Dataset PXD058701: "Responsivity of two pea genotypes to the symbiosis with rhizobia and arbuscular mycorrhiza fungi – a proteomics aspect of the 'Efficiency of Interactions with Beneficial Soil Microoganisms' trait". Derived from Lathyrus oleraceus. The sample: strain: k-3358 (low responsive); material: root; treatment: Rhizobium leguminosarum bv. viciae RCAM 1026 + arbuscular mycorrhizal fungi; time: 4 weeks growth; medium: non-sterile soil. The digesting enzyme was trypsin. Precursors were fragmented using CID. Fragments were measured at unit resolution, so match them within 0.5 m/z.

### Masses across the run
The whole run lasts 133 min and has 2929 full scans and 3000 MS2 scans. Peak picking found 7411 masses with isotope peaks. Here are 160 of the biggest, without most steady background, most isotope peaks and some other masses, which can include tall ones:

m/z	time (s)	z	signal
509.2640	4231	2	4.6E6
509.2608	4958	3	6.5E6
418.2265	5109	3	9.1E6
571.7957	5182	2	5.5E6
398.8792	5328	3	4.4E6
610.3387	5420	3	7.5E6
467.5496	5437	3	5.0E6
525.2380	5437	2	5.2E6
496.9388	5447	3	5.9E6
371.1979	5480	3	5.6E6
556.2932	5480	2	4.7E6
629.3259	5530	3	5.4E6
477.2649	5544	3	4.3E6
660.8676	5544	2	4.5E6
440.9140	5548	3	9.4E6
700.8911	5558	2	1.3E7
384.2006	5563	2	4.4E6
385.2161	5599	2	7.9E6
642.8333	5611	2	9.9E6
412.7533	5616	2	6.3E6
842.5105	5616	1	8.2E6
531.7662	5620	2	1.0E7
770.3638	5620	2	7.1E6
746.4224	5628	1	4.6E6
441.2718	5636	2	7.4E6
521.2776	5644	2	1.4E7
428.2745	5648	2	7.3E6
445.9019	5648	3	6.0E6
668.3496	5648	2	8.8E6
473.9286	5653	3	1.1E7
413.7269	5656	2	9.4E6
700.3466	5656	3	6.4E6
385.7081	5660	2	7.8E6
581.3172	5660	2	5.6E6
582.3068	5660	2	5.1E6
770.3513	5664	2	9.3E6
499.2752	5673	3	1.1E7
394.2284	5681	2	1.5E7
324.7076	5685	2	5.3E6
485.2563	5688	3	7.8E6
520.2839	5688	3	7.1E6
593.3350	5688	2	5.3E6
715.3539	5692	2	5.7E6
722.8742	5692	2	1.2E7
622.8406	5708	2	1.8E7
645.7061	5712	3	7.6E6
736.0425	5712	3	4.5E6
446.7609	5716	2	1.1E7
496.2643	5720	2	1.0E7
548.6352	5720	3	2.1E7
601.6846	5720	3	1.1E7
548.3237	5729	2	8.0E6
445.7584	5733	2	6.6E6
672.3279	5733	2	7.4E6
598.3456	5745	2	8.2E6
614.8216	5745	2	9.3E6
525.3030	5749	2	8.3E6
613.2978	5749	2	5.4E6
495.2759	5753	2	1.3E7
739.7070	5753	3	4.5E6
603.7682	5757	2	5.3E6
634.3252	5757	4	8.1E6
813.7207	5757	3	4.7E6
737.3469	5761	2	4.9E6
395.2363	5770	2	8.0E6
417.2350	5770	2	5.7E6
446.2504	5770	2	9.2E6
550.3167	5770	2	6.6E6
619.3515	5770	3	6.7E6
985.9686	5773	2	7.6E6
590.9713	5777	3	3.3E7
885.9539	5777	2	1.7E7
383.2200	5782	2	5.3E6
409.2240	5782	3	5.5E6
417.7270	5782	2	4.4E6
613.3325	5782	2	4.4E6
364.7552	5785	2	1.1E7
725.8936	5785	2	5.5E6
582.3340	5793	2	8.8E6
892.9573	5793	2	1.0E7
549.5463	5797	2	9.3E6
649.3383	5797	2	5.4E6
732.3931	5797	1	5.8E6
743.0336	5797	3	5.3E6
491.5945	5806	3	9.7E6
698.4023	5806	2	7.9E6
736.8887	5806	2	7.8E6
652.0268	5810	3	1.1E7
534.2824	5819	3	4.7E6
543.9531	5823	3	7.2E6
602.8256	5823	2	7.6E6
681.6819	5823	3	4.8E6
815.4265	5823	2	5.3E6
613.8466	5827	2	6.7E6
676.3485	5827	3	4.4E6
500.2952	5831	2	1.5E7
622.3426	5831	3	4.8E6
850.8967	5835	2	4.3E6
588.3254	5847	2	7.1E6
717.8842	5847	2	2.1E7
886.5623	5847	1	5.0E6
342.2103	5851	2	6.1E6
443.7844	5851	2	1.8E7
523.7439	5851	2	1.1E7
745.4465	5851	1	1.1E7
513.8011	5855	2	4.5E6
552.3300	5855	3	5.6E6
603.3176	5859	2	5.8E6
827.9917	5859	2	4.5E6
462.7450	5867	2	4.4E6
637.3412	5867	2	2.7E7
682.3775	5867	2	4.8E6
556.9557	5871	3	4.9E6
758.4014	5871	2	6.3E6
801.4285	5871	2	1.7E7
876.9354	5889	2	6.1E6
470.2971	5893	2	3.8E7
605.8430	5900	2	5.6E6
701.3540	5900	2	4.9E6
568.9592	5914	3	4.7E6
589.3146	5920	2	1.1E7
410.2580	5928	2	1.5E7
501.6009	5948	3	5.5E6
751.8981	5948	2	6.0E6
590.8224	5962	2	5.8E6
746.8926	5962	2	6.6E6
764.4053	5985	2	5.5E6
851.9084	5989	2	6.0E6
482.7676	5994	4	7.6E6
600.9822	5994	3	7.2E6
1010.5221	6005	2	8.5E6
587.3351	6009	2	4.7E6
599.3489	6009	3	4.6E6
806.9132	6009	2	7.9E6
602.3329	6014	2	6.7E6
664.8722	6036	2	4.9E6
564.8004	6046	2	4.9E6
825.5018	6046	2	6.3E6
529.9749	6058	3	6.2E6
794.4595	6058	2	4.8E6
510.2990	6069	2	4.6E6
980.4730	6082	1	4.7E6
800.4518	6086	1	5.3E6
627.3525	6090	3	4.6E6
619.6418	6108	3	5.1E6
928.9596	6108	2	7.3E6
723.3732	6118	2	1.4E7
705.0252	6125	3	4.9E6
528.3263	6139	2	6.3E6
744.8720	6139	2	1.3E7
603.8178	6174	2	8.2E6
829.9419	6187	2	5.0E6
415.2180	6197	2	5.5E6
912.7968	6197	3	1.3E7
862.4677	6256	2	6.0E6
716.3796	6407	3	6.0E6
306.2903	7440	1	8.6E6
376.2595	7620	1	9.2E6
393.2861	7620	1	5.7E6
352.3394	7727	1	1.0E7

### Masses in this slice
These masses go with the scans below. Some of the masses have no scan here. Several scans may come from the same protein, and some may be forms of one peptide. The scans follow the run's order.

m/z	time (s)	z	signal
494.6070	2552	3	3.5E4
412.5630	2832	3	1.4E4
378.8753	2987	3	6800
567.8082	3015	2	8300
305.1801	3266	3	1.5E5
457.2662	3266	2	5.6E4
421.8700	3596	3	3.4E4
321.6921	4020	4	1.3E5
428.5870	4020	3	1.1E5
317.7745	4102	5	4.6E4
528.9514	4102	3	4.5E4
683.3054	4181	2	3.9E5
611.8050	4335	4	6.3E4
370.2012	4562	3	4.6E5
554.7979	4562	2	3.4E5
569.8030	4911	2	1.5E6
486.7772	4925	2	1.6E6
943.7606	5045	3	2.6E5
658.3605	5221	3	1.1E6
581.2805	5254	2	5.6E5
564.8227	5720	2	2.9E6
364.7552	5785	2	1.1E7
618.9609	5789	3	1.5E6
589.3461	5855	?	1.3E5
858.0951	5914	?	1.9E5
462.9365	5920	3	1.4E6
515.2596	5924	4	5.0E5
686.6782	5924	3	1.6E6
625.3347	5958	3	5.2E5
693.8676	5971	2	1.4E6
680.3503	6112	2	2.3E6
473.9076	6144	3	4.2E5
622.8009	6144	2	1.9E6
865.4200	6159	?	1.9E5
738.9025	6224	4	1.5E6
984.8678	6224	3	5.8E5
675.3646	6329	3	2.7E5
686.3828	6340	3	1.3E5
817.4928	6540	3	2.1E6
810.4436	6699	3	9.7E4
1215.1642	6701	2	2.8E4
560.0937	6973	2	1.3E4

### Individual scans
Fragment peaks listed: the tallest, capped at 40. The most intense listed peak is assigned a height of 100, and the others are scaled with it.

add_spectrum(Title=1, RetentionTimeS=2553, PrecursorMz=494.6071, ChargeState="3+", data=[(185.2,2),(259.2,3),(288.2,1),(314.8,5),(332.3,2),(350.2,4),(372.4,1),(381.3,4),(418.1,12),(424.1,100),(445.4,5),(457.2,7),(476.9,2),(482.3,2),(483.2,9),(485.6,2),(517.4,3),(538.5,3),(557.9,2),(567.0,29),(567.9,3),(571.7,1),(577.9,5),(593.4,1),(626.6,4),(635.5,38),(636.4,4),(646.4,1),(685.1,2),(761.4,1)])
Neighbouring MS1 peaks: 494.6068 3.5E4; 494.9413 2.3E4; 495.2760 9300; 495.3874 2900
Ion assignments:
| m/z | ion |
|---|---|
| 517.4 | y4 |
| 259.2 | y4^2 |
| 381.3 | y6^2 |
| 445.4 | y7^2 |
| 538.5 | y9^2 |
| 567.0 | y10^2 |
| 635.5 | y11^2 |
| 424.1 | y11^3 |
| 685.1 | y12^2 |
| 457.2 | y12^3 |
| 350.2 | b3 |
| 593.4 | b6 |
| 483.2 | b9^2 |
| 557.9 | y10-H2O^2 |
| 626.6 | y11-H2O^2 |
Putative IDs:
- IVHGGEKDETKLR | very high
From: Aldehyde dehydrogenase (KIW84_061168, A0A9D4W1M7)

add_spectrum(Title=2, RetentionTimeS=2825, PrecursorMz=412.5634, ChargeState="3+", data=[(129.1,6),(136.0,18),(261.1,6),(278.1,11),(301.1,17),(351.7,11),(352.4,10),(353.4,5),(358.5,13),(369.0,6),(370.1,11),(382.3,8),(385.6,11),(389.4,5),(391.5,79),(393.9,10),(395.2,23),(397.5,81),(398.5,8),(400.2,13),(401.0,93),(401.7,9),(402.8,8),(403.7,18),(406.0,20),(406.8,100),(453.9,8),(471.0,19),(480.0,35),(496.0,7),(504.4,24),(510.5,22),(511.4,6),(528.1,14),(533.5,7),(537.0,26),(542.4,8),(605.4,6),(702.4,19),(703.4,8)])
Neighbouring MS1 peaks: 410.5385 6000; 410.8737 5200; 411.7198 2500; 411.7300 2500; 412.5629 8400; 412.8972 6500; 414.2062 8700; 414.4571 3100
Ion assignments: -
Putative IDs: none found

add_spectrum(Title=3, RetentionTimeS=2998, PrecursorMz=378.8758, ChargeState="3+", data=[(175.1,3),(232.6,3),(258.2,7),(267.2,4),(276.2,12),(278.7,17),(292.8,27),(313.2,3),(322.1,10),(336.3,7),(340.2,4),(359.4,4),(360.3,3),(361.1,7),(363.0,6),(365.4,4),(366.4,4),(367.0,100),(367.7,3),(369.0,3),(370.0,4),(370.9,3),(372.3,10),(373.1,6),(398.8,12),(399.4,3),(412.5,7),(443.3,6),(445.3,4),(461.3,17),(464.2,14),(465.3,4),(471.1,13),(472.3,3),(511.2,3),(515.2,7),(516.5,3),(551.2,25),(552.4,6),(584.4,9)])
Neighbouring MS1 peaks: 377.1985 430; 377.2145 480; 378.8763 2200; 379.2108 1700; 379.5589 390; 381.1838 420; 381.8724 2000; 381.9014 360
Ion assignments:
| m/z | ion |
|---|---|
| 175.1 | y1 |
| 276.2 | y2 |
| 464.2 | y4 |
| 551.2 | y5 |
| 471.1 | b4 |
| 584.4 | b5 |
| 292.8 | b5^2 |
| 465.3 | y4 iso1 |
| 472.3 | b4 iso1 |
| 552.4 | y5 iso1 |
Putative IDs:
- LKNDISSTTR | very high
From: GH18 domain-containing protein (KIW84_014136, A0A9D5BMA2)

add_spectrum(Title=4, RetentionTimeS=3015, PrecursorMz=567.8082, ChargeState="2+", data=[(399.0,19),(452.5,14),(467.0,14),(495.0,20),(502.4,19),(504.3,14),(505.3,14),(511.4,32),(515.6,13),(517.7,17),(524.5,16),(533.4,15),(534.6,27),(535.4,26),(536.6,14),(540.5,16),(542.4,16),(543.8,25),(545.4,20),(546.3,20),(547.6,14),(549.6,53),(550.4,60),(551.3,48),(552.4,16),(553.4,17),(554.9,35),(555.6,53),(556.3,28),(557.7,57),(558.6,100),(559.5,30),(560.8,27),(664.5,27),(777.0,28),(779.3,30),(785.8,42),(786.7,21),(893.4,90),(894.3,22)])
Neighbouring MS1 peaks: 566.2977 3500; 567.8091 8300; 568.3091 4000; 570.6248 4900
Ion assignments:
| m/z | ion |
|---|---|
| 551.3 | y5 |
| 664.5 | y6 |
| 779.3 | y7 |
| 893.4 | y8 |
| 511.4 | y9^2 |
| 558.6 | parent-H2O^2 |
| 552.4 | y5 iso1 |
| 894.3 | y8 iso1 |
Putative IDs:
- LKNDISSTTR | very high
From: GH18 domain-containing protein (KIW84_014136, A0A9D5BMA2)

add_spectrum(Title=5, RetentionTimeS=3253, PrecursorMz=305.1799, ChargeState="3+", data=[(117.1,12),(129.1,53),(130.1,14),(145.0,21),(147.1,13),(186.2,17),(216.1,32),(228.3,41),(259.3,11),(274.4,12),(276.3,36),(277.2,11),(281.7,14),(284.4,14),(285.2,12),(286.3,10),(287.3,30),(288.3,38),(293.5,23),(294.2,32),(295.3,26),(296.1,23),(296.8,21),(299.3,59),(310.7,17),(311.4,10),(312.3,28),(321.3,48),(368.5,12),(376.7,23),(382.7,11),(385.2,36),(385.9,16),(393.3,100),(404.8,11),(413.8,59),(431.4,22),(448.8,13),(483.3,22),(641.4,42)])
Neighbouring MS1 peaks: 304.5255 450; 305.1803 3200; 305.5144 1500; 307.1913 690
Ion assignments:
| m/z | ion |
|---|---|
| 147.1 | y1 |
| 294.2 | y2 |
| 431.4 | y3 |
| 216.1 | y3^2 |
| 641.4 | y5 |
| 321.3 | y5^2 |
| 385.2 | y6^2 |
| 413.8 | y7^2 |
| 145.0 | b2 |
| 483.3 | b5 |
| 310.7 | b6^2 |
| 129.1 | y1-H2O |
| 117.1 | a2 |
| 276.3 | y7^3 or y2-H2O |
| 299.3 | parent-H2O^3 |
Putative IDs:
- SGKPLHFK | very high
From: Peptidyl-prolyl cis-trans isomerase (KIW84_074055, A0A9D4VQB0)

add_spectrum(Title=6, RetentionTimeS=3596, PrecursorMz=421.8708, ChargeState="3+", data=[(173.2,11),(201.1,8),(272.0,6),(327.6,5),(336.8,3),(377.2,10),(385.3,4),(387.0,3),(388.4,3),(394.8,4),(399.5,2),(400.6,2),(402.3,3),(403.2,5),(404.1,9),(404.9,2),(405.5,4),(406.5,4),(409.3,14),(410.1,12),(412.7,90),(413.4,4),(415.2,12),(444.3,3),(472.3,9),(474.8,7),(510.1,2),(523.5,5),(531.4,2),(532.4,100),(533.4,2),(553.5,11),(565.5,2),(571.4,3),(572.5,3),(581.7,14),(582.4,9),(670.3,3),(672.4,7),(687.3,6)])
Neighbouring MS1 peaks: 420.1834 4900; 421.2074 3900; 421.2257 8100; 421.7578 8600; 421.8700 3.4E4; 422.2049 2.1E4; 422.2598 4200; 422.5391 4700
Ion assignments: -
Putative IDs: unidentified

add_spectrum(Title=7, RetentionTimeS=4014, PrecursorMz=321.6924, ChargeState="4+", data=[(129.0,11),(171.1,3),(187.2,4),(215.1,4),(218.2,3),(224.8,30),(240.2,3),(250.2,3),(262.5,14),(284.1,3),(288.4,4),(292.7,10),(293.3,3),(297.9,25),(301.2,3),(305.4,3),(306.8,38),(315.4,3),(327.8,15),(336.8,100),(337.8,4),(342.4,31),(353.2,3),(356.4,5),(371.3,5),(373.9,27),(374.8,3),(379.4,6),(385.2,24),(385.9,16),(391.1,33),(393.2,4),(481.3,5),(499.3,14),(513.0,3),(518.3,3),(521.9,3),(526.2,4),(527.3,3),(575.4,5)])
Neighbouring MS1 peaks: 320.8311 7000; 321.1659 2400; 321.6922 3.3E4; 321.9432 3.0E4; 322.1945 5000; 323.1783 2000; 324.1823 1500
Ion assignments:
| m/z | ion |
|---|---|
| 218.2 | y2 |
| 518.3 | y4 |
| 575.4 | y5 |
| 288.4 | y5^2 |
| 336.8 | y6^2 |
| 224.8 | y6^3 |
| 262.5 | y7^3 |
| 521.9 | y9^2 |
| 391.1 | y10^3 |
| 371.3 | b3 |
| 499.3 | b4 |
| 306.8 | b5^2 |
| 129.0 | y1-H2O |
| 353.2 | b3-H2O |
| 297.9 | b5-H2O^2 |
Putative IDs:
- IKEKLPGYHAK | very high
From: Dehydrin (KIW84_050139, A0A9D5AE83)

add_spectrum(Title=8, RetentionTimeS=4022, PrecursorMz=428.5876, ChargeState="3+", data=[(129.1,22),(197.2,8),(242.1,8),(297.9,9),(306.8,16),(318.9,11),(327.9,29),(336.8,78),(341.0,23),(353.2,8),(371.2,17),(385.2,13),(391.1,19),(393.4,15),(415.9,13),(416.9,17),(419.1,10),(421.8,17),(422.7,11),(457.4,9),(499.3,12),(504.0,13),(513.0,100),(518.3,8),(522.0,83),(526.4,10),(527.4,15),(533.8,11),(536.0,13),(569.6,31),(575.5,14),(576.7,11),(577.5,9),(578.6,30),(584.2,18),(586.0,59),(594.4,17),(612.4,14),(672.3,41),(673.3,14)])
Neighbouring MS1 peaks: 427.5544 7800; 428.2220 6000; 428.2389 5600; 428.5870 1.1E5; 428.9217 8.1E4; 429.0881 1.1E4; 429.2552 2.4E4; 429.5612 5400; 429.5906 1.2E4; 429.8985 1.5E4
The same neutral mass as scan 7, at another charge and at about the same time. The peaks in common include scan 7's b3, b4, b5^2, y4, y6^2, y9^2 and y10^3.
Ion assignments:
| m/z | ion |
|---|---|
| 518.3 | y4 |
| 672.3 | y6 |
| 336.8 | y6^2 |
| 393.4 | y7^2 |
| 457.4 | y8^2 |
| 522.0 | y9^2 |
| 586.0 | y10^2 |
| 391.1 | y10^3 |
| 242.1 | b2 |
| 371.2 | b3 |
| 499.3 | b4 |
| 612.4 | b5 |
| 306.8 | b5^2 |
| 533.8 | b9^2 |
| 569.6 | b10^2 |
| 129.1 | y1-H2O |
| 353.2 | b3-H2O |
| 297.9 | b5-H2O^2 |
| 673.3 | y6 iso1 |
Putative IDs:
- IKEKLPGYHAK | very high
From: Dehydrin (KIW84_050139, A0A9D5AE83)

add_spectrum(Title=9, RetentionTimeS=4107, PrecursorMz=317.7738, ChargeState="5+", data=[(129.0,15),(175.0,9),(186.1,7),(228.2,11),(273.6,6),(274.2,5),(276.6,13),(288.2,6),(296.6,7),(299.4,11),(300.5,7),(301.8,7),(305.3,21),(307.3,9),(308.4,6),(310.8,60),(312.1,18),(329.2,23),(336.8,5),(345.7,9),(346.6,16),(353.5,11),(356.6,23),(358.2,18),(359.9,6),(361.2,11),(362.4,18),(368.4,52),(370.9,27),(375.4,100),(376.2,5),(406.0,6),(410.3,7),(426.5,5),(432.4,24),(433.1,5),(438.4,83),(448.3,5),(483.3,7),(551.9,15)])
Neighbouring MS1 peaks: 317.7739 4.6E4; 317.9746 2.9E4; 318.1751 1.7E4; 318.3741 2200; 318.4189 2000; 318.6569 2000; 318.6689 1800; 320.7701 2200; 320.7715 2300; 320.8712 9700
Ion assignments:
| m/z | ion |
|---|---|
| 175.0 | y1 |
| 312.1 | y2 |
| 345.7 | y6^2 |
| 551.9 | y9^2 |
| 368.4 | y9^3 |
| 438.4 | y11^3 |
| 310.8 | b6^2 |
| 448.3 | b8^2 |
| 299.4 | b8^3 |
| 375.4 | b7-H2O^2 |
Putative IDs:
- SGKPLHFKGSSFHR | very high
From: Peptidyl-prolyl cis-trans isomerase (KIW84_074055, A0A9D4VQB0)

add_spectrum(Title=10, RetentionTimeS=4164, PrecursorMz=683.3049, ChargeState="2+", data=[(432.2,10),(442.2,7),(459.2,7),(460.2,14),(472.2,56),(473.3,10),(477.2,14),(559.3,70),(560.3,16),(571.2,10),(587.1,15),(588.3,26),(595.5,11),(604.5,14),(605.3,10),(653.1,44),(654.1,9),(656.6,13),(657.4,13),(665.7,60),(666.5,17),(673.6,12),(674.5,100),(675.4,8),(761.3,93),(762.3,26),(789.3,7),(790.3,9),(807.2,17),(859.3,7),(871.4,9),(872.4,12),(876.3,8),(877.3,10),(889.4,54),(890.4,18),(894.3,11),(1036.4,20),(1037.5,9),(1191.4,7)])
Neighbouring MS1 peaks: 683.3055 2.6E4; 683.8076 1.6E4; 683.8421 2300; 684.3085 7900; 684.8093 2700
Ion assignments:
| m/z | ion |
|---|---|
| 472.2 | y4 |
| 559.3 | y5 |
| 761.3 | y7 |
| 889.4 | y8 |
| 1036.4 | y9 |
| 604.5 | y11^2 |
| 477.2 | b5 |
| 605.3 | b6 |
| 807.2 | b8 |
| 894.3 | b9 |
| 1191.4 | b12 |
| 871.4 | y8-H2O |
| 872.4 | y8-NH3 |
| 459.2 | b5-H2O |
| 460.2 | b5-NH3 |
| 587.1 | b6-H2O |
| 588.3 | b6-NH3 |
| 789.3 | b8-H2O |
| 790.3 | b8-NH3 |
| 876.3 | b9-H2O |
| 877.3 | b9-NH3 |
| 674.5 | parent-H2O^2 |
| 473.3 | y4 iso1 |
| 560.3 | y5 iso1 |
| 762.3 | y7 iso1 |
| 890.4 | y8 iso1 |
| 1037.5 | y9 iso1 |
Putative IDs:
- ASGNFQSDSPAER | very high
From: transketolase (KIW84_076434, A0A9D4VXU0)

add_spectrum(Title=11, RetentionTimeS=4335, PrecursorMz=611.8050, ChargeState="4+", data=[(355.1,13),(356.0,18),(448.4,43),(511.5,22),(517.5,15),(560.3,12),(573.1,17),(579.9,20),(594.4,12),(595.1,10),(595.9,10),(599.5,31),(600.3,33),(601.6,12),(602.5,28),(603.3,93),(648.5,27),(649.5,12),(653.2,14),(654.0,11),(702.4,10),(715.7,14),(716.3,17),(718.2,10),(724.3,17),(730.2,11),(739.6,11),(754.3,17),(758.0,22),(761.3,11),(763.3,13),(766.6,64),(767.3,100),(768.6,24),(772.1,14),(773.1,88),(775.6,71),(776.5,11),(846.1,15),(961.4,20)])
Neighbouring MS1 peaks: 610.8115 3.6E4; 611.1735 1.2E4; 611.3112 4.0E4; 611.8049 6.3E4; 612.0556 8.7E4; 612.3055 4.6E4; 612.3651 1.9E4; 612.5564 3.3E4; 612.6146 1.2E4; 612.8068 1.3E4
Ion assignments:
| m/z | ion |
|---|---|
| 775.6 | y14^2 |
| 517.5 | y14^3 |
| 773.1 | y20^3 |
| 767.3 | b6 |
| 448.4 | b7^2 |
| 846.1 | b15^2 |
| 355.1 | b3-NH3 |
| 754.3 | y6 or b13^2 |
Putative IDs:
- KKDEEHKPAQDEAIAHEFGHK | very high
From: Dehydrin (KIW84_050139, A0A9D5AE83)

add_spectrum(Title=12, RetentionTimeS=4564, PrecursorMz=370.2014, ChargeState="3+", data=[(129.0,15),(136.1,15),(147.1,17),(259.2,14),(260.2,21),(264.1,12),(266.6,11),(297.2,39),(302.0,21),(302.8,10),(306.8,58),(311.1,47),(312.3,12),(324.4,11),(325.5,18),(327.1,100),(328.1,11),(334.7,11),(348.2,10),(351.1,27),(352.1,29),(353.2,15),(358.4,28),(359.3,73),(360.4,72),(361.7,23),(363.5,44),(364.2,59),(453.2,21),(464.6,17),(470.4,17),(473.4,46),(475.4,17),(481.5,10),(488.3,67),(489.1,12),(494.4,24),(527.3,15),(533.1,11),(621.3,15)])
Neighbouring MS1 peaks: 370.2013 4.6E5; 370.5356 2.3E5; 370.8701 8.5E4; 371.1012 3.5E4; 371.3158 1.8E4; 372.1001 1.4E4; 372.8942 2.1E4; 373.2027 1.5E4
Ion assignments:
| m/z | ion |
|---|---|
| 147.1 | y1 |
| 260.2 | y2 |
| 359.3 | y3 |
| 488.3 | y4 |
| 473.4 | y8^2 |
| 621.3 | b5 |
| 311.1 | b5^2 |
| 266.6 | b4-H2O^2 |
| 364.2 | parent-H2O^3 |
| 136.1 | imm. Y |
| 489.1 | y4 iso1 |
Putative IDs:
- YKEEAEVLK | very high
From: transketolase (KIW84_076434, A0A9D4VXU0)

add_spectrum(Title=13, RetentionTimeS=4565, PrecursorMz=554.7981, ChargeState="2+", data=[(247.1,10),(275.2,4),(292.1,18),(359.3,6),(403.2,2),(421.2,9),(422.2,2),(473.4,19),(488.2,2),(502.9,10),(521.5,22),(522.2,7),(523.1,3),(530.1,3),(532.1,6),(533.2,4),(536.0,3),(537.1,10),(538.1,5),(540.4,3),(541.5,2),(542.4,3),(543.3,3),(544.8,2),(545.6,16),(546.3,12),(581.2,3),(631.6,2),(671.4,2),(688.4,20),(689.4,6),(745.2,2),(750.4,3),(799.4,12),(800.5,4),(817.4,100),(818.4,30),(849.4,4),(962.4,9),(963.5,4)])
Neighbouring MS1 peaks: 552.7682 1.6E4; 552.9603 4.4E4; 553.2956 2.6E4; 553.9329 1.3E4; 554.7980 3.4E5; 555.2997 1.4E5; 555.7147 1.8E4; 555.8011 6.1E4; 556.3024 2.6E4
Same neutral mass as scan 12, in a different charge state and at about the same time. The peaks in common include scan 12's y3, y4 and y8^2.
Ion assignments:
| m/z | ion |
|---|---|
| 359.3 | y3 |
| 488.2 | y4 |
| 688.4 | y6 |
| 817.4 | y7 |
| 473.4 | y8^2 |
| 292.1 | b2 |
| 421.2 | b3 |
| 750.4 | b6 |
| 849.4 | b7 |
| 962.4 | b8 |
| 671.4 | y6-NH3 |
| 799.4 | y7-H2O |
| 275.2 | b2-NH3 |
| 403.2 | b3-H2O |
| 522.2 | a4 |
| 545.6 | parent-H2O^2 |
| 422.2 | b3 iso1 |
| 689.4 | y6 iso1 |
| 818.4 | y7 iso1 |
| 963.5 | b8 iso1 |
Putative IDs:
- YKEEAEVLK | very high
From: transketolase (KIW84_076434, A0A9D4VXU0)

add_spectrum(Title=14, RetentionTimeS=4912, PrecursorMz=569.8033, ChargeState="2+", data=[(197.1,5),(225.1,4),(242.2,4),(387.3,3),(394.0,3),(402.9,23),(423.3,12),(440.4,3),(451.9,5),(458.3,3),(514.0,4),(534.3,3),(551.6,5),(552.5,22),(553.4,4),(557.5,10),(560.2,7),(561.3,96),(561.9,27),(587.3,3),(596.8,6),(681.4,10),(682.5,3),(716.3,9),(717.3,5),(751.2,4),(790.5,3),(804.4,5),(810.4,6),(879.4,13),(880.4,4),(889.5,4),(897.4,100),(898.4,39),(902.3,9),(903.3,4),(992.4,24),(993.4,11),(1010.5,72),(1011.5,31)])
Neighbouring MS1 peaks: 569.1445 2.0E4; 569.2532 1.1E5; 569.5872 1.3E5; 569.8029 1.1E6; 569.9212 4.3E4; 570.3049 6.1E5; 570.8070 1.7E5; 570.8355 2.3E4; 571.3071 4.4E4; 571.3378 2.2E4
Ion assignments:
| m/z | ion |
|---|---|
| 423.3 | y3 |
| 552.5 | y4 |
| 681.4 | y5 |
| 810.4 | y6 |
| 897.4 | y7 |
| 1010.5 | y8 |
| 458.3 | b4 |
| 587.3 | b5 |
| 716.3 | b6 |
| 879.4 | b7 |
| 992.4 | b8 |
| 534.3 | y4-H2O |
| 225.1 | b2-NH3 |
| 553.4 | y4 iso1 |
| 682.5 | y5 iso1 |
| 717.3 | b6 iso1 |
| 898.4 | y7 iso1 |
| 1011.5 | y8 iso1 |
Putative IDs:
- KISEEEYIK | very high
From: 5-methyltetrahydropteroyltriglutamate--homocysteine S-methyltransferase (KIW84_032937, A0A068LJH6)

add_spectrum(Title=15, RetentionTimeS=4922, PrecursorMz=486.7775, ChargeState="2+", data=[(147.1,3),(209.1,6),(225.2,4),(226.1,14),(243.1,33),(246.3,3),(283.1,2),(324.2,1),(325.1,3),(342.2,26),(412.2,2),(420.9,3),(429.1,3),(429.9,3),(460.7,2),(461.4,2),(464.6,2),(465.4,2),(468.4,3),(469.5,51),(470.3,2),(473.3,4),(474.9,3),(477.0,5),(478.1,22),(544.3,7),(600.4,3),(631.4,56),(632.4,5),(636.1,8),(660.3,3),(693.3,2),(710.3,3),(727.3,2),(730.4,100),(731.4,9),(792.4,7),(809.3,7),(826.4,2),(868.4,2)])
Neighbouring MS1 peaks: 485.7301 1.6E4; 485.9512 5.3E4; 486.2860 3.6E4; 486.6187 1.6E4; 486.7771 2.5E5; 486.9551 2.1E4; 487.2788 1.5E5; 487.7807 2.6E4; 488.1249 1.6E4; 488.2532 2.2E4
Ion assignments:
| m/z | ion |
|---|---|
| 147.1 | y1 |
| 246.3 | y2 |
| 473.3 | y4 |
| 544.3 | y5 |
| 631.4 | y6 |
| 730.4 | y7 |
| 243.1 | b2 |
| 342.2 | b3 |
| 429.1 | b4 |
| 727.3 | b7 |
| 826.4 | b8 |
| 226.1 | b2-NH3 |
| 324.2 | b3-H2O |
| 325.1 | b3-NH3 |
| 412.2 | b4-NH3 |
| 710.3 | b7-NH3 |
| 478.1 | parent-H2O^2 |
| 632.4 | y6 iso1 |
| 731.4 | y7 iso1 |
Putative IDs:
- NQVSANLVK | very high
From: Peroxidase (KIW84_024571, A0A9D4YJN4)

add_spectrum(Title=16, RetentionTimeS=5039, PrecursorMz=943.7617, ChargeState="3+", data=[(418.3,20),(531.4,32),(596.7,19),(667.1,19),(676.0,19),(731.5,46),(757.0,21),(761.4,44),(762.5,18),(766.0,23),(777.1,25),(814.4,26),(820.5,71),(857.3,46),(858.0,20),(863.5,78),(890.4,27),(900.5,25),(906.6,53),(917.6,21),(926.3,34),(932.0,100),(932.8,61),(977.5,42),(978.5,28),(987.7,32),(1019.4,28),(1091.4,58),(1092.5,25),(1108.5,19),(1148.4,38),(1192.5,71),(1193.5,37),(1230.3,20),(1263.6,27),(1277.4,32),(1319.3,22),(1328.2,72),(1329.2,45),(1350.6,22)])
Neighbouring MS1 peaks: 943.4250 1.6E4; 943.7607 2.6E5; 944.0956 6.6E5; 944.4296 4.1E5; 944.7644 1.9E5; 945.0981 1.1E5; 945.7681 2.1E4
Ion assignments:
| m/z | ion |
|---|---|
| 418.3 | y3 |
| 531.4 | y4 |
| 761.4 | y6 |
| 890.4 | y7 |
| 977.5 | y8 |
| 1091.4 | y9 |
| 1192.5 | y10 |
| 596.7 | y10^2 |
| 1263.6 | y11 |
| 1350.6 | y12 |
| 676.0 | y12^2 |
| 777.1 | y14^2 |
| 987.7 | y17^2 |
| 1108.5 | y19^2 |
| 1019.4 | b8 |
| 1148.4 | b9 |
| 1277.4 | b10 |
| 1328.2 | b23^2 |
| 762.5 | y6 iso1 |
| 978.5 | y8 iso1 |
| 1092.5 | y9 iso1 |
| 1193.5 | y10 iso1 |
Putative IDs:
- [+42.0106]-AEENQNKYEETTSATNSETEIKDR | very high
From: Dehydrin (KIW84_050139, A0A9D5AE83)

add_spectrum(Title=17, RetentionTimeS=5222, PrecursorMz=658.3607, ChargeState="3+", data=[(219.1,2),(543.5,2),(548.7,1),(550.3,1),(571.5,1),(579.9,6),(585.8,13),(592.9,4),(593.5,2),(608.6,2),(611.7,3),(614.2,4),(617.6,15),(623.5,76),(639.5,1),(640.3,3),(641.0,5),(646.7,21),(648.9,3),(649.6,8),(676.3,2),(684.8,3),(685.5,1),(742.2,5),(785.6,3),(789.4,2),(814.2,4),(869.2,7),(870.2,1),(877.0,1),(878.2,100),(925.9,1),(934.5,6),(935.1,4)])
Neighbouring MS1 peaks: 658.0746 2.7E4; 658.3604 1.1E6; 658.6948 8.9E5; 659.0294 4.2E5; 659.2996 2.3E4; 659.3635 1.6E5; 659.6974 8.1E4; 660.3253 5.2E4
Ion assignments:
| m/z | ion |
|---|---|
| 543.5 | b12^2 |
| 592.9 | b13^2 |
| 649.6 | b14^2 |
| 684.8 | b15^2 |
| 742.2 | b16^2 |
| 785.6 | b17^2 |
| 814.2 | b18^2 |
| 878.2 | b19^2 |
| 585.8 | b19^3 |
| 934.5 | b20^2 |
| 623.5 | b20^3 |
| 640.3 | b14-H2O^2 |
| 617.6 | b20-H2O^3 |
Putative IDs:
- VGSGSGKTSKPVVIANSGQLS | high
From: Peptidyl-prolyl cis-trans isomerase (KIW84_074055, A0A9D4VQB0)

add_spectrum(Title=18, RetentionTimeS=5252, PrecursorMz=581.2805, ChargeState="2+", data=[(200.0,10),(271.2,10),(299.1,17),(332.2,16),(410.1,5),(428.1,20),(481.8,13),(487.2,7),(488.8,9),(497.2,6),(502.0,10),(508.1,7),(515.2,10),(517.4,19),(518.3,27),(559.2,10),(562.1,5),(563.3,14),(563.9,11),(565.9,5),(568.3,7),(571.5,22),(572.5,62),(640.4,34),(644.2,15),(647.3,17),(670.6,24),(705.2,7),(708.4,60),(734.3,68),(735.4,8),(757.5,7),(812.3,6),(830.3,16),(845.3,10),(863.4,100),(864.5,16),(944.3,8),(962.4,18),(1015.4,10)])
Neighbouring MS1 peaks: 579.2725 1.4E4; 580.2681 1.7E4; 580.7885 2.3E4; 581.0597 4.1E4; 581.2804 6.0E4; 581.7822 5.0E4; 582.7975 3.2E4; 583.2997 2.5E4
Ion assignments:
| m/z | ion |
|---|---|
| 332.2 | y3 |
| 518.3 | y4 |
| 647.3 | y5 |
| 734.3 | y6 |
| 863.4 | y7 |
| 962.4 | y8 |
| 481.8 | y8^2 |
| 517.4 | y9^2 |
| 200.0 | b3 |
| 299.1 | b4 |
| 428.1 | b5 |
| 515.2 | b6 |
| 644.2 | b7 |
| 830.3 | b8 |
| 944.3 | b9 |
| 1015.4 | b10 |
| 845.3 | y7-H2O |
| 410.1 | b5-H2O |
| 497.2 | b6-H2O |
| 812.3 | b8-H2O |
| 271.2 | a4 |
| 487.2 | a6 |
| 572.5 | parent-H2O^2 |
| 735.4 | y6 iso1 |
| 864.5 | y7 iso1 |
Putative IDs:
- GAAVESEWNAK | very high
From: transketolase (KIW84_076434, A0A9D4VXU0)

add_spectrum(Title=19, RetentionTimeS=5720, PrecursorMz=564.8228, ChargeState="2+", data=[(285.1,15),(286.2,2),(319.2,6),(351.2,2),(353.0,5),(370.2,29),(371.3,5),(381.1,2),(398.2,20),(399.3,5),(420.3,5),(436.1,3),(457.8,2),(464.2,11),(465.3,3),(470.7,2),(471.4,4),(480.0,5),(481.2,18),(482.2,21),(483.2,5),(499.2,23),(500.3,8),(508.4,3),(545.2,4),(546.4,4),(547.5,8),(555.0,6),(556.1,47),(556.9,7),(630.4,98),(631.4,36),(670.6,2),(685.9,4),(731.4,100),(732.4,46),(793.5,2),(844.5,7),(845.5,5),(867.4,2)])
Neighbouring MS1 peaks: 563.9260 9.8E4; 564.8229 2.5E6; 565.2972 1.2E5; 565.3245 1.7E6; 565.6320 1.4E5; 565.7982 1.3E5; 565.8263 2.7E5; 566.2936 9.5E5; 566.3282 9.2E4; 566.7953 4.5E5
Ion assignments:
| m/z | ion |
|---|---|
| 319.2 | y3 |
| 420.3 | y4 |
| 630.4 | y6 |
| 731.4 | y7 |
| 844.5 | y8 |
| 508.4 | y10^2 |
| 285.1 | b3 |
| 398.2 | b4 |
| 499.2 | b5 |
| 867.4 | b9 |
| 381.1 | b4-NH3 |
| 481.2 | b5-H2O |
| 482.2 | b5-NH3 |
| 793.5 | b8-NH3 |
| 370.2 | a4 |
| 556.1 | parent-H2O^2 |
| 399.3 | b4 iso1 |
| 483.2 | b5-NH3 iso1 |
| 500.3 | b5 iso1 |
| 631.4 | y6 iso1 |
| 732.4 | y7 iso1 |
| 845.5 | y8 iso1 |
Putative IDs:
- LGNITPLTGSR | very high
From: Peroxidase (KIW84_024571, A0A9D4YJN4)

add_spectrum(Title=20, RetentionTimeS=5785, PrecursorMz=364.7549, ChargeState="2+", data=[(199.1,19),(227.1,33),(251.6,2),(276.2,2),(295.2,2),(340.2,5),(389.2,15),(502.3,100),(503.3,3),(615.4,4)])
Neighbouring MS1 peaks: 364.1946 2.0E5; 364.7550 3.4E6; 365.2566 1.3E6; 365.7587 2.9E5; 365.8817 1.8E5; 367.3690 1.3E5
Ion assignments:
| m/z | ion |
|---|---|
| 502.3 | y5 |
| 615.4 | y6 |
| 227.1 | b2 |
| 199.1 | a2 |
| 503.3 | y5 iso1 |
Putative IDs:
- LLKIGGK | high
From: MPBQ/MBSQ family SAM-binding methyltransferase profile domain-containing protein (KIW84_063557, A0A9D4WBK0)

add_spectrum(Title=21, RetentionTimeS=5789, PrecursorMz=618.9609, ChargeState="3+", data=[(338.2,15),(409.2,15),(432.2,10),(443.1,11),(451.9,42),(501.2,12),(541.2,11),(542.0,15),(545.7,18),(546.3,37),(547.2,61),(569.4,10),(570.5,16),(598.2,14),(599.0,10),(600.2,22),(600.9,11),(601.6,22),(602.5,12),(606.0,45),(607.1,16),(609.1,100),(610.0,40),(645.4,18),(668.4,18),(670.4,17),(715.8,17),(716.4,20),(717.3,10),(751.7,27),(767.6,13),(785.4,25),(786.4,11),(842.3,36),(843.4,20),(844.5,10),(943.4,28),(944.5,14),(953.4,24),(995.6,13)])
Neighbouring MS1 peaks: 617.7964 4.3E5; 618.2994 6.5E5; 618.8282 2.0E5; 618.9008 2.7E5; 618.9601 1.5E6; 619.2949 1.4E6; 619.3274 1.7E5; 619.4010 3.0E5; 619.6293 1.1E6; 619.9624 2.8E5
Ion assignments:
| m/z | ion |
|---|---|
| 409.2 | y3 |
| 546.3 | y4 |
| 645.4 | y5 |
| 716.4 | y6 |
| 451.9 | y7^2 |
| 432.2 | y10^3 |
| 715.8 | y11^2 |
| 751.7 | y12^2 |
| 547.2 | y13^3 |
| 953.4 | b8 |
| 570.5 | b9^2 |
| 606.0 | b10^2 |
| 767.6 | b13^2 |
| 717.3 | y6 iso1 |
Putative IDs:
- SEHAHYLDWAVHSFR | very high
From: 5-methyltetrahydropteroyltriglutamate--homocysteine S-methyltransferase (KIW84_032937, A0A068LJH6)

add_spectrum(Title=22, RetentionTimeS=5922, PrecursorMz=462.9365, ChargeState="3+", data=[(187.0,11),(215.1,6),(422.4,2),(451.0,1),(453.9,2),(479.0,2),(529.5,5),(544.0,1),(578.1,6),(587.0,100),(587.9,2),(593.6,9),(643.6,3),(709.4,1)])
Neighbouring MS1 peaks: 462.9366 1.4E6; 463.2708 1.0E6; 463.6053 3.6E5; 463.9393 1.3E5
Ion assignments:
| m/z | ion |
|---|---|
| 529.5 | y10^2 |
| 587.0 | y11^2 |
| 643.6 | y12^2 |
| 215.1 | b2 |
| 187.0 | a2 |
Putative IDs:
- TLDTLAAIVGKER | very high
From: 5-methyltetrahydropteroyltriglutamate--homocysteine S-methyltransferase (KIW84_032937, A0A068LJH6)

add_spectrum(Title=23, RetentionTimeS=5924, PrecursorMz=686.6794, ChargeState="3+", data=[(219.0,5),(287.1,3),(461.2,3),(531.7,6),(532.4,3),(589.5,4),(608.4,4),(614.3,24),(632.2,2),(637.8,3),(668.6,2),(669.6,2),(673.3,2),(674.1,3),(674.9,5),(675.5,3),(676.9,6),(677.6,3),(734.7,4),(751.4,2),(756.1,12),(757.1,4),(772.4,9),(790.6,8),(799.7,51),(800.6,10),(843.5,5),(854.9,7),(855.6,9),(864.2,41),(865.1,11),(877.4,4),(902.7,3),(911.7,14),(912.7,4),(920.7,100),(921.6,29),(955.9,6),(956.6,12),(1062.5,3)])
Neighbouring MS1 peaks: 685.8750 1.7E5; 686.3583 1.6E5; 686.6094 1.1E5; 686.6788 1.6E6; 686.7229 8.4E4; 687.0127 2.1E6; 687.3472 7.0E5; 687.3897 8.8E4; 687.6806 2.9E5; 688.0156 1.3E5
Ion assignments:
| m/z | ion |
|---|---|
| 877.4 | y8 |
| 1062.5 | y10 |
| 531.7 | y10^2 |
| 589.5 | y11^2 |
| 756.1 | y13^2 |
| 799.7 | y14^2 |
| 864.2 | y15^2 |
| 920.7 | y16^2 |
| 955.9 | y17^2 |
| 219.0 | b2 |
| 461.2 | b4 |
| 956.6 | b17^2 |
| 772.4 | y7-H2O |
| 854.9 | y15-H2O^2 |
| 614.3 | y5-H2O or y16^3 |
| 911.7 | y16-H2O^2 or y16-NH3^2 |
Putative IDs:
- FALESFWDGKSSAEDLKK | very high
From: 5-methyltetrahydropteroyltriglutamate--homocysteine S-methyltransferase (KIW84_032937, A0A068LJH6)

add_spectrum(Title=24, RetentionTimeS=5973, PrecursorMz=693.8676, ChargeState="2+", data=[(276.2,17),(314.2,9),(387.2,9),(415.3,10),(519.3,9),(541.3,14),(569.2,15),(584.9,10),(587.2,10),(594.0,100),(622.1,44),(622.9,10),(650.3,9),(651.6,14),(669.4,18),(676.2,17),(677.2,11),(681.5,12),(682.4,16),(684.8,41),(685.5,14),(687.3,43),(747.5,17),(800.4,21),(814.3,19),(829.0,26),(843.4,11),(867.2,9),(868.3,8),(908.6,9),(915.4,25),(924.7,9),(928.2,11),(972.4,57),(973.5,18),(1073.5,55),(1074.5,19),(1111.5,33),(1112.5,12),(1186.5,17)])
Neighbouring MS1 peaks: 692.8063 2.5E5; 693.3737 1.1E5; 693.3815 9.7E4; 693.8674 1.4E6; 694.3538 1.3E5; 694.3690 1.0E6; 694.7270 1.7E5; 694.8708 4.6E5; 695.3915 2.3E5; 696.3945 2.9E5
Ion assignments:
| m/z | ion |
|---|---|
| 276.2 | y2 |
| 519.3 | y4 |
| 687.3 | y6 |
| 800.4 | y7 |
| 915.4 | y8 |
| 972.4 | y9 |
| 1073.5 | y10 |
| 1186.5 | y11 |
| 594.0 | y11^2 |
| 650.3 | y12^2 |
| 314.2 | b3 |
| 415.3 | b4 |
| 587.2 | b6 |
| 1111.5 | b11 |
| 584.9 | y11-H2O^2 |
| 569.2 | b6-H2O |
| 682.4 | b7-H2O |
| 387.2 | a4 |
| 684.8 | parent-H2O^2 |
| 973.5 | y9 iso1 |
| 1074.5 | y10 iso1 |
| 1112.5 | b11 iso1 |
Putative IDs:
- SIITGDLPAGWEK | very high
From: transketolase (KIW84_076434, A0A9D4VXU0)

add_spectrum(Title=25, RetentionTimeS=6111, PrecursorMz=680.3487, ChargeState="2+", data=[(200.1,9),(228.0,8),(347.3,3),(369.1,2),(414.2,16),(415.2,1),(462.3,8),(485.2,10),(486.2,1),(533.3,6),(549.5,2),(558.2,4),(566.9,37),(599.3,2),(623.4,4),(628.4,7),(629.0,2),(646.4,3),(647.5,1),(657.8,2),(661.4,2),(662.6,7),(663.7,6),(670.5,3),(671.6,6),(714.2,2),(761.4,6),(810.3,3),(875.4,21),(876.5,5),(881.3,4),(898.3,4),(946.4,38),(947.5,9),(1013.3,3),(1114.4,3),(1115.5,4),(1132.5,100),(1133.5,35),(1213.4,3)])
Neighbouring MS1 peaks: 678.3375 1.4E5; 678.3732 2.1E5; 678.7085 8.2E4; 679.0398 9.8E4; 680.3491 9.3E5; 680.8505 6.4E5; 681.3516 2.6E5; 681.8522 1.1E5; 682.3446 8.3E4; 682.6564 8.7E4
Ion assignments:
| m/z | ion |
|---|---|
| 347.3 | y3 |
| 462.3 | y4 |
| 533.3 | y5 |
| 646.4 | y6 |
| 761.4 | y7 |
| 875.4 | y8 |
| 946.4 | y9 |
| 1132.5 | y10 |
| 566.9 | y10^2 |
| 623.4 | y11^2 |
| 228.0 | b2 |
| 414.2 | b3 |
| 485.2 | b4 |
| 599.3 | b5 |
| 714.2 | b6 |
| 898.3 | b8 |
| 1013.3 | b9 |
| 1213.4 | b11 |
| 628.4 | y6-H2O |
| 1115.5 | y10-NH3 |
| 810.3 | b7-NH3 |
| 881.3 | b8-NH3 |
| 200.1 | a2 |
| 415.2 | b3 iso1 |
| 486.2 | b4 iso1 |
| 647.5 | y6 iso1 |
| 876.5 | y8 iso1 |
| 947.5 | y9 iso1 |
| 1133.5 | y10 iso1 |
Putative IDs:
- NIWANDLADSLK | very high
From: 5-methyltetrahydropteroyltriglutamate--homocysteine S-methyltransferase (KIW84_032937, A0A068LJH6)

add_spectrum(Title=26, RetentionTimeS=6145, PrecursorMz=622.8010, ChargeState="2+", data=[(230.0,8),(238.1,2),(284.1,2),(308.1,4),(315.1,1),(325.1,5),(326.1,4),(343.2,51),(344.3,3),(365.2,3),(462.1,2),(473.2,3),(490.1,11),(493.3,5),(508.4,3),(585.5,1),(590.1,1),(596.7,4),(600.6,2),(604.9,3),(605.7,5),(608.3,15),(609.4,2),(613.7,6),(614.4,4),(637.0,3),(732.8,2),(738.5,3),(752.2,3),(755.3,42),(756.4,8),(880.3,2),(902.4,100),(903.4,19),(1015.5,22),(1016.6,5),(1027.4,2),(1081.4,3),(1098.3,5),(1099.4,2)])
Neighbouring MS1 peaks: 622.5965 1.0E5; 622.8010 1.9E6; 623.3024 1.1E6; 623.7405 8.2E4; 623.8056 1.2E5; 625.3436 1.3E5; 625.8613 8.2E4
Ion assignments:
| m/z | ion |
|---|---|
| 365.2 | y3 |
| 493.3 | y4 |
| 608.3 | y5 |
| 755.3 | y6 |
| 902.4 | y7 |
| 1015.5 | y8 |
| 508.4 | y8^2 |
| 230.0 | b2 |
| 343.2 | b3 |
| 490.1 | b4 |
| 752.2 | b6 |
| 880.3 | b7 |
| 1027.4 | b8 |
| 1098.3 | b9 |
| 325.1 | b3-H2O |
| 473.2 | b4-NH3 |
| 1081.4 | b9-NH3 |
| 315.1 | a3 |
| 613.7 | parent-H2O^2 |
| 609.4 | y5 iso1 |
| 756.4 | y6 iso1 |
| 903.4 | y7 iso1 |
| 1016.6 | y8 iso1 |
| 1099.4 | b9 iso1 |
Putative IDs:
- NDIFFDQFAK | very high
From: Peroxidase (KIW84_024571, A0A9D4YJN4)

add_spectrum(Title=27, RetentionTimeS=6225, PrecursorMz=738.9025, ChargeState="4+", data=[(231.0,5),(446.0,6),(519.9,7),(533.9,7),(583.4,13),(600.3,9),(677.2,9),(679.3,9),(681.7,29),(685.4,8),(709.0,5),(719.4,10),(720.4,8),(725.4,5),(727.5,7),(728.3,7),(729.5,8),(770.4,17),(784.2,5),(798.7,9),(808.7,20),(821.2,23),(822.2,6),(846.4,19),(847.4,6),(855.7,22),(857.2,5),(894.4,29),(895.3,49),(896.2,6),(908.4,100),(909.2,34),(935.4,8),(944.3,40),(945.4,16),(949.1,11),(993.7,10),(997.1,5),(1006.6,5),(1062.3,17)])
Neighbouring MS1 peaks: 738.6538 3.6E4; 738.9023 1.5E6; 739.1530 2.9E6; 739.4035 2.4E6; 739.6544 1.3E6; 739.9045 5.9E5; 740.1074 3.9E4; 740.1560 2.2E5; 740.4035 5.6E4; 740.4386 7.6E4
Ion assignments:
| m/z | ion |
|---|---|
| 728.3 | y13^2 |
| 821.2 | y15^2 |
| 894.4 | y16^2 |
| 993.7 | y18^2 |
| 770.4 | y21^3 |
| 808.7 | y22^3 |
| 908.4 | y24^3 |
| 231.0 | b2 |
| 533.9 | b9^2 |
| 583.4 | b10^2 |
| 798.7 | b14^2 |
| 719.4 | y13-H2O^2 |
| 846.4 | y23^3 or b15-H2O^2 |
| 855.7 | b15^2 or b23^3 |
| 944.3 | y17^2 or y8 |
| 1062.3 | y19^2 or b19^2 |
Putative IDs:
- TEWLDGKHVVFGQVIEGLNVVKDIEK | very high
From: Peptidyl-prolyl cis-trans isomerase (KIW84_074055, A0A9D4VQB0)

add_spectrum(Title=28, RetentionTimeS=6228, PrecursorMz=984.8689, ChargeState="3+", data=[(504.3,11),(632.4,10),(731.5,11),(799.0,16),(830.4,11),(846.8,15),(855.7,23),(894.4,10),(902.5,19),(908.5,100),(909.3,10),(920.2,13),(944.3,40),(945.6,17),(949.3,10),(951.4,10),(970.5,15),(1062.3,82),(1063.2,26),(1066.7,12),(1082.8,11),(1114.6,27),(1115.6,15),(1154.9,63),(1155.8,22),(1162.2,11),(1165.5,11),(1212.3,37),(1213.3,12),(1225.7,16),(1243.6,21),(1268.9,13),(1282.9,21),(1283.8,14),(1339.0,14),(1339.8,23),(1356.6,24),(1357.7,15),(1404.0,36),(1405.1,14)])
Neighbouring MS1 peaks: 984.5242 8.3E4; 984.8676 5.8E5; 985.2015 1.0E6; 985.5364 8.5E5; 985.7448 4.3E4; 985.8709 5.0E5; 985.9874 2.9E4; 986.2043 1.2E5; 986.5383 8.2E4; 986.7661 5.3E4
Same neutral mass as scan 27, in a different charge state and at about the same time. The peaks in common include that scan's b14^2, y16^2 and y24^3.
Ion assignments:
| m/z | ion |
|---|---|
| 504.3 | y4 |
| 632.4 | y5 |
| 731.5 | y6 |
| 1114.6 | y10 |
| 1243.6 | y11 |
| 1356.6 | y12 |
| 894.4 | y16^2 |
| 1154.9 | y21^2 |
| 1212.3 | y22^2 |
| 1268.9 | y23^2 |
| 908.5 | y24^3 |
| 951.4 | y25^3 |
| 1165.5 | b10 |
| 799.0 | b14^2 |
| 920.2 | b16^2 |
| 1282.9 | b23^2 |
| 1339.0 | b24^2 |
| 1404.0 | b25^2 |
| 949.3 | b8-H2O |
| 830.4 | y7 or b7 |
| 855.7 | b15^2 or b23^3 |
| 944.3 | y8 or y17^2 |
| 1062.3 | y19^2 or b19^2 |
| 1225.7 | y11-H2O or b22^2 |
| 1115.6 | y10 iso1 |
| 1357.7 | y12 iso1 |
Putative IDs:
- TEWLDGKHVVFGQVIEGLNVVKDIEK | very high
From: Peptidyl-prolyl cis-trans isomerase (KIW84_074055, A0A9D4VQB0)

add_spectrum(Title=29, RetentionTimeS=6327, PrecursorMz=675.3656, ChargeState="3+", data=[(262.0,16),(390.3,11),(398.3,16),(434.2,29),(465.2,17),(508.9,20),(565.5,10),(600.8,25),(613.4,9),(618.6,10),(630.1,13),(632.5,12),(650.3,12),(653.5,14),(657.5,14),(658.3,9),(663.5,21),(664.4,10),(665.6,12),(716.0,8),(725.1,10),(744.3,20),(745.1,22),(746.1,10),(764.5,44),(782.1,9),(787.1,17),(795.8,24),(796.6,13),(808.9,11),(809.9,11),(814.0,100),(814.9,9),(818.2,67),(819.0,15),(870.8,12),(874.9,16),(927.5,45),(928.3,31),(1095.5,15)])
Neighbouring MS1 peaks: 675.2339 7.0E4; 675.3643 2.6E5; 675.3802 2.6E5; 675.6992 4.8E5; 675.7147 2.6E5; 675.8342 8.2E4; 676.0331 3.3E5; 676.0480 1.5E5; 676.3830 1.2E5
Ion assignments:
| m/z | ion |
|---|---|
| 262.0 | y2 |
| 434.2 | y4 |
| 465.2 | y9^2 |
| 508.9 | y10^2 |
| 565.5 | y11^2 |
| 600.8 | y12^2 |
| 650.3 | y13^2 |
| 764.5 | y15^2 |
| 814.0 | y16^2 |
| 870.8 | y17^2 |
| 927.5 | y18^2 |
| 398.3 | b4 |
| 1095.5 | b11 |
| 795.8 | b16^2 |
| 787.1 | b16-H2O^2 |
Putative IDs:
- GLNIVDLVALSGSHTIGDSR | very high
From: Peroxidase (KIW84_024571, A0A9D4YJN4)

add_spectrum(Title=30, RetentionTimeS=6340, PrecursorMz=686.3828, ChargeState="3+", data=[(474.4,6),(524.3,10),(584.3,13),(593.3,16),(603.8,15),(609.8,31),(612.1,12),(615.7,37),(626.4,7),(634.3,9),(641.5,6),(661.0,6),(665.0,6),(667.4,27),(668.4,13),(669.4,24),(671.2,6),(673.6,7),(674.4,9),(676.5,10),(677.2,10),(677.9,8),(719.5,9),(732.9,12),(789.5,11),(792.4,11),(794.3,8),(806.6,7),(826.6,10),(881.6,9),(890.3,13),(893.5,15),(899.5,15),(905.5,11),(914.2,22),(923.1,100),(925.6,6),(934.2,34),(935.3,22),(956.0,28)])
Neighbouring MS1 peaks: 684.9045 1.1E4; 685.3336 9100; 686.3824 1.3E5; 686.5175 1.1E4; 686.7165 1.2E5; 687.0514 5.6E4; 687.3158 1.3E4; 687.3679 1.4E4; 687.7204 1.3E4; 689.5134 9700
Ion assignments:
| m/z | ion |
|---|---|
| 474.4 | y4 |
| 719.5 | y6 |
| 806.6 | y7 |
| 893.5 | y8 |
| 732.9 | y15^2 |
| 923.1 | y19^2 |
| 593.3 | b6 |
| 794.3 | b9 |
| 626.4 | b14^2 |
| 792.4 | b17^2 |
| 899.5 | b19^2 |
| 956.0 | b20^2 |
| 661.0 | b15-H2O^2 |
| 789.5 | y16^2 or y7-NH3 |
Putative IDs:
- VLPGLLGGSADLASSNMTLLK | moderate
- VLPGLIGGSADLASSNMTLLK | very low
From: transketolase (KIW84_076434, A0A9D4VXU0)

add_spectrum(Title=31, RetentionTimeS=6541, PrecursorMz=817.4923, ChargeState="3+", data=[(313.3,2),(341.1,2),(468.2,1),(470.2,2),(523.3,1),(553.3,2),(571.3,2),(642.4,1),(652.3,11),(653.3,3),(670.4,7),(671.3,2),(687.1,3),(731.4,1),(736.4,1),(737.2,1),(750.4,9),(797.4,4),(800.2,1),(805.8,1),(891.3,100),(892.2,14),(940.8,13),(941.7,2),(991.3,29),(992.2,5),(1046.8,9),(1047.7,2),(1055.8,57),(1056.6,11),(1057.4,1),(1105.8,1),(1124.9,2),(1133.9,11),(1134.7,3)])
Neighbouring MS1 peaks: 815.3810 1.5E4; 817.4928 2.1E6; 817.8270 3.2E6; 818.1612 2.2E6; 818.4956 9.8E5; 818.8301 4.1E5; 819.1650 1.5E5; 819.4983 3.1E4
Ion assignments:
| m/z | ion |
|---|---|
| 687.1 | y13^2 |
| 891.3 | y17^2 |
| 940.8 | y18^2 |
| 991.3 | y19^2 |
| 1055.8 | y20^2 |
| 1133.9 | y22^2 |
| 341.1 | b4 |
| 470.2 | b5 |
| 670.4 | b7 |
| 1046.8 | y20-H2O^2 |
| 652.3 | b7-H2O |
| 653.3 | b7-H2O iso1 |
| 671.3 | b7 iso1 |
Putative IDs:
- ALGVETVPVLVGPVSYLLLSKPAK | high
From: 5-methyltetrahydropteroyltriglutamate--homocysteine S-methyltransferase (KIW84_032937, A0A068LJH6)

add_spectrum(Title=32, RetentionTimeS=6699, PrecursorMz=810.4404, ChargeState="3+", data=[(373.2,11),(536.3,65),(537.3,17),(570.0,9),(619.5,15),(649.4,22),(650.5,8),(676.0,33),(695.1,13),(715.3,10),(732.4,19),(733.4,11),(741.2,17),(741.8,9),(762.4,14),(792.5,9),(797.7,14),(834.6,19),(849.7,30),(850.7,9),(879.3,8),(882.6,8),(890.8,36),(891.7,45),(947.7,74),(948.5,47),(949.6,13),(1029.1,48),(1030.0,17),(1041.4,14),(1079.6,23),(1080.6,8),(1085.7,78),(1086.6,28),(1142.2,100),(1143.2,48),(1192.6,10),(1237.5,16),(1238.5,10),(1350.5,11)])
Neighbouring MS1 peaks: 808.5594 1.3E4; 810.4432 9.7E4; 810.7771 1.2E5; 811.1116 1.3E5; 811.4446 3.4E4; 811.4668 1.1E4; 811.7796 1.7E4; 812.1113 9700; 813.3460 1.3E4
Ion assignments:
| m/z | ion |
|---|---|
| 373.2 | y3 |
| 536.3 | y4 |
| 649.4 | y5 |
| 762.4 | y6 |
| 948.5 | y8 |
| 1079.6 | y9 |
| 1192.6 | y10 |
| 695.1 | y12^2 |
| 849.7 | y15^2 |
| 732.4 | b7 |
| 1041.4 | b10 |
| 570.0 | b11^2 |
| 1237.5 | b12 |
| 619.5 | b12^2 |
| 676.0 | b13^2 |
| 741.2 | b14^2 |
| 834.6 | b16^2 |
| 890.8 | b17^2 |
| 947.7 | b18^2 |
| 1029.1 | b19^2 |
| 1085.7 | b20^2 |
| 1142.2 | b21^2 |
| 715.3 | b7-NH3 |
| 537.3 | y4 iso1 |
| 650.5 | y5 iso1 |
| 733.4 | b7 iso1 |
| 949.6 | y8 iso1 |
| 1080.6 | y9 iso1 |
| 1238.5 | b12 iso1 |
Putative IDs:
- VLAGYNNPPDPVLMEGIIYLIK | high
From: GH18 domain-containing protein (KIW84_043208, A0A9D5ANT2)

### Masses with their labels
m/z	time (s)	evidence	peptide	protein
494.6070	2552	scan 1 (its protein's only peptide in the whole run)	IVHGGEKDETKLR	Aldehyde dehydrogenase (A0A9D4W1M7) (rests on one peptide)
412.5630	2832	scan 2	unknown	-
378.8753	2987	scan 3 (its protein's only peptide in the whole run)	LKNDISSTTR	GH18 domain-containing protein (A0A9D5BMA2) (rests on one peptide)
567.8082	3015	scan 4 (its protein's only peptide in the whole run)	LKNDISSTTR	GH18 domain-containing protein (A0A9D5BMA2) (rests on one peptide)
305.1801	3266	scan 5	SGKPLHFK	Peptidyl-prolyl cis-trans isomerase (A0A9D4VQB0)
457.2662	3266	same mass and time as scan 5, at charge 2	SGKPLHFK	Peptidyl-prolyl cis-trans isomerase (A0A9D4VQB0)
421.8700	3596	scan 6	unknown	-
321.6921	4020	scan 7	IKEKLPGYHAK	Dehydrin (A0A9D5AE83)
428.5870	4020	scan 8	IKEKLPGYHAK	Dehydrin (A0A9D5AE83)
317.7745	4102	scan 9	SGKPLHFKGSSFHR	Peptidyl-prolyl cis-trans isomerase (A0A9D4VQB0)
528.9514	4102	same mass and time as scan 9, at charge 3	SGKPLHFKGSSFHR	Peptidyl-prolyl cis-trans isomerase (A0A9D4VQB0)
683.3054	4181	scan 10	ASGNFQSDSPAER	transketolase (A0A9D4VXU0)
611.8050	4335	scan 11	KKDEEHKPAQDEAIAHEFGHK	Dehydrin (A0A9D5AE83)
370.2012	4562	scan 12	YKEEAEVLK	transketolase (A0A9D4VXU0)
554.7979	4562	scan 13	YKEEAEVLK	transketolase (A0A9D4VXU0)
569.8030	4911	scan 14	KISEEEYIK	5-methyltetrahydropteroyltriglutamate--homocysteine S-methyltransferase (A0A068LJH6)
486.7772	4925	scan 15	NQVSANLVK	Peroxidase (A0A9D4YJN4)
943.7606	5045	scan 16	[+42.0106]-AEENQNKYEETTSATNSETEIKDR	Dehydrin (A0A9D5AE83)
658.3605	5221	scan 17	VGSGSGKTSKPVVIANSGQLS	Peptidyl-prolyl cis-trans isomerase (A0A9D4VQB0)
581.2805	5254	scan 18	GAAVESEWNAK	transketolase (A0A9D4VXU0)
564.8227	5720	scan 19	LGNITPLTGSR	Peroxidase (A0A9D4YJN4)
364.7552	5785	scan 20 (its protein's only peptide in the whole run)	LLKIGGK	MPBQ/MBSQ family SAM-binding methyltransferase profile domain-containing protein (A0A9D4WBK0) (rests on one peptide)
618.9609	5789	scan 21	SEHAHYLDWAVHSFR	5-methyltetrahydropteroyltriglutamate--homocysteine S-methyltransferase (A0A068LJH6)
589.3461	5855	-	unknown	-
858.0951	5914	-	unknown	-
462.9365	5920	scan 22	TLDTLAAIVGKER	5-methyltetrahydropteroyltriglutamate--homocysteine S-methyltransferase (A0A068LJH6)
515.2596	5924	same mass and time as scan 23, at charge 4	FALESFWDGKSSAEDLKK	5-methyltetrahydropteroyltriglutamate--homocysteine S-methyltransferase (A0A068LJH6)
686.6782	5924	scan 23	FALESFWDGKSSAEDLKK	5-methyltetrahydropteroyltriglutamate--homocysteine S-methyltransferase (A0A068LJH6)
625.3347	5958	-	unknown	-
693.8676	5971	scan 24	SIITGDLPAGWEK	transketolase (A0A9D4VXU0)
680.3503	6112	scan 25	NIWANDLADSLK	5-methyltetrahydropteroyltriglutamate--homocysteine S-methyltransferase (A0A068LJH6)
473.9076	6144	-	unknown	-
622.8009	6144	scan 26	NDIFFDQFAK	Peroxidase (A0A9D4YJN4)
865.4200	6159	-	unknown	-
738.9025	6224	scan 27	TEWLDGKHVVFGQVIEGLNVVKDIEK	Peptidyl-prolyl cis-trans isomerase (A0A9D4VQB0)
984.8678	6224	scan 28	TEWLDGKHVVFGQVIEGLNVVKDIEK	Peptidyl-prolyl cis-trans isomerase (A0A9D4VQB0)
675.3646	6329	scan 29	GLNIVDLVALSGSHTIGDSR	Peroxidase (A0A9D4YJN4)
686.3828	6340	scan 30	VLPGLLGGSADLASSNMTLLK (I or L uncertain)	transketolase (A0A9D4VXU0)
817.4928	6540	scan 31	ALGVETVPVLVGPVSYLLLSKPAK	5-methyltetrahydropteroyltriglutamate--homocysteine S-methyltransferase (A0A068LJH6)
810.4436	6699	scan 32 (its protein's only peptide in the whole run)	VLAGYNNPPDPVLMEGIIYLIK	GH18 domain-containing protein (A0A9D5ANT2) (rests on one peptide)
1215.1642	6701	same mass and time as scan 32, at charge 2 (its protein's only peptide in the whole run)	VLAGYNNPPDPVLMEGIIYLIK	GH18 domain-containing protein (A0A9D5ANT2) (rests on one peptide)
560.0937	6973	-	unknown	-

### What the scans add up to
- Scans 5, 9, 17, 27 and 28: 4 peptides of Peptidyl-prolyl cis-trans isomerase (KIW84_074055, A0A9D4VQB0). These scans cover residues 49-62 and 126-172 of its 172 residues.
- Scans 7, 8, 11 and 16: 3 peptides of Dehydrin (KIW84_050139, A0A9D5AE83). These scans cover residues 2-25, 35-55 and 188-198 of its 216 residues.
- Scans 10, 12, 13, 18, 24 and 30: 5 peptides of transketolase (KIW84_076434, A0A9D4VXU0). These scans cover residues 377-387, 395-416 and 444-477 of its 738 residues.
- Scans 14, 21, 22, 23, 25 and 31: 6 peptides of 5-methyltetrahydropteroyltriglutamate--homocysteine S-methyltransferase (KIW84_032937, A0A068LJH6). These scans cover residues 19-36, 146-169, 297-321, 457-465 and 618-632 of its 763 residues.
- Scans 15, 19, 26 and 29: 4 peptides of Peroxidase (KIW84_024571, A0A9D4YJN4). These scans cover residues 184-203, 281-289, 295-304 and 309-319 of its 331 residues.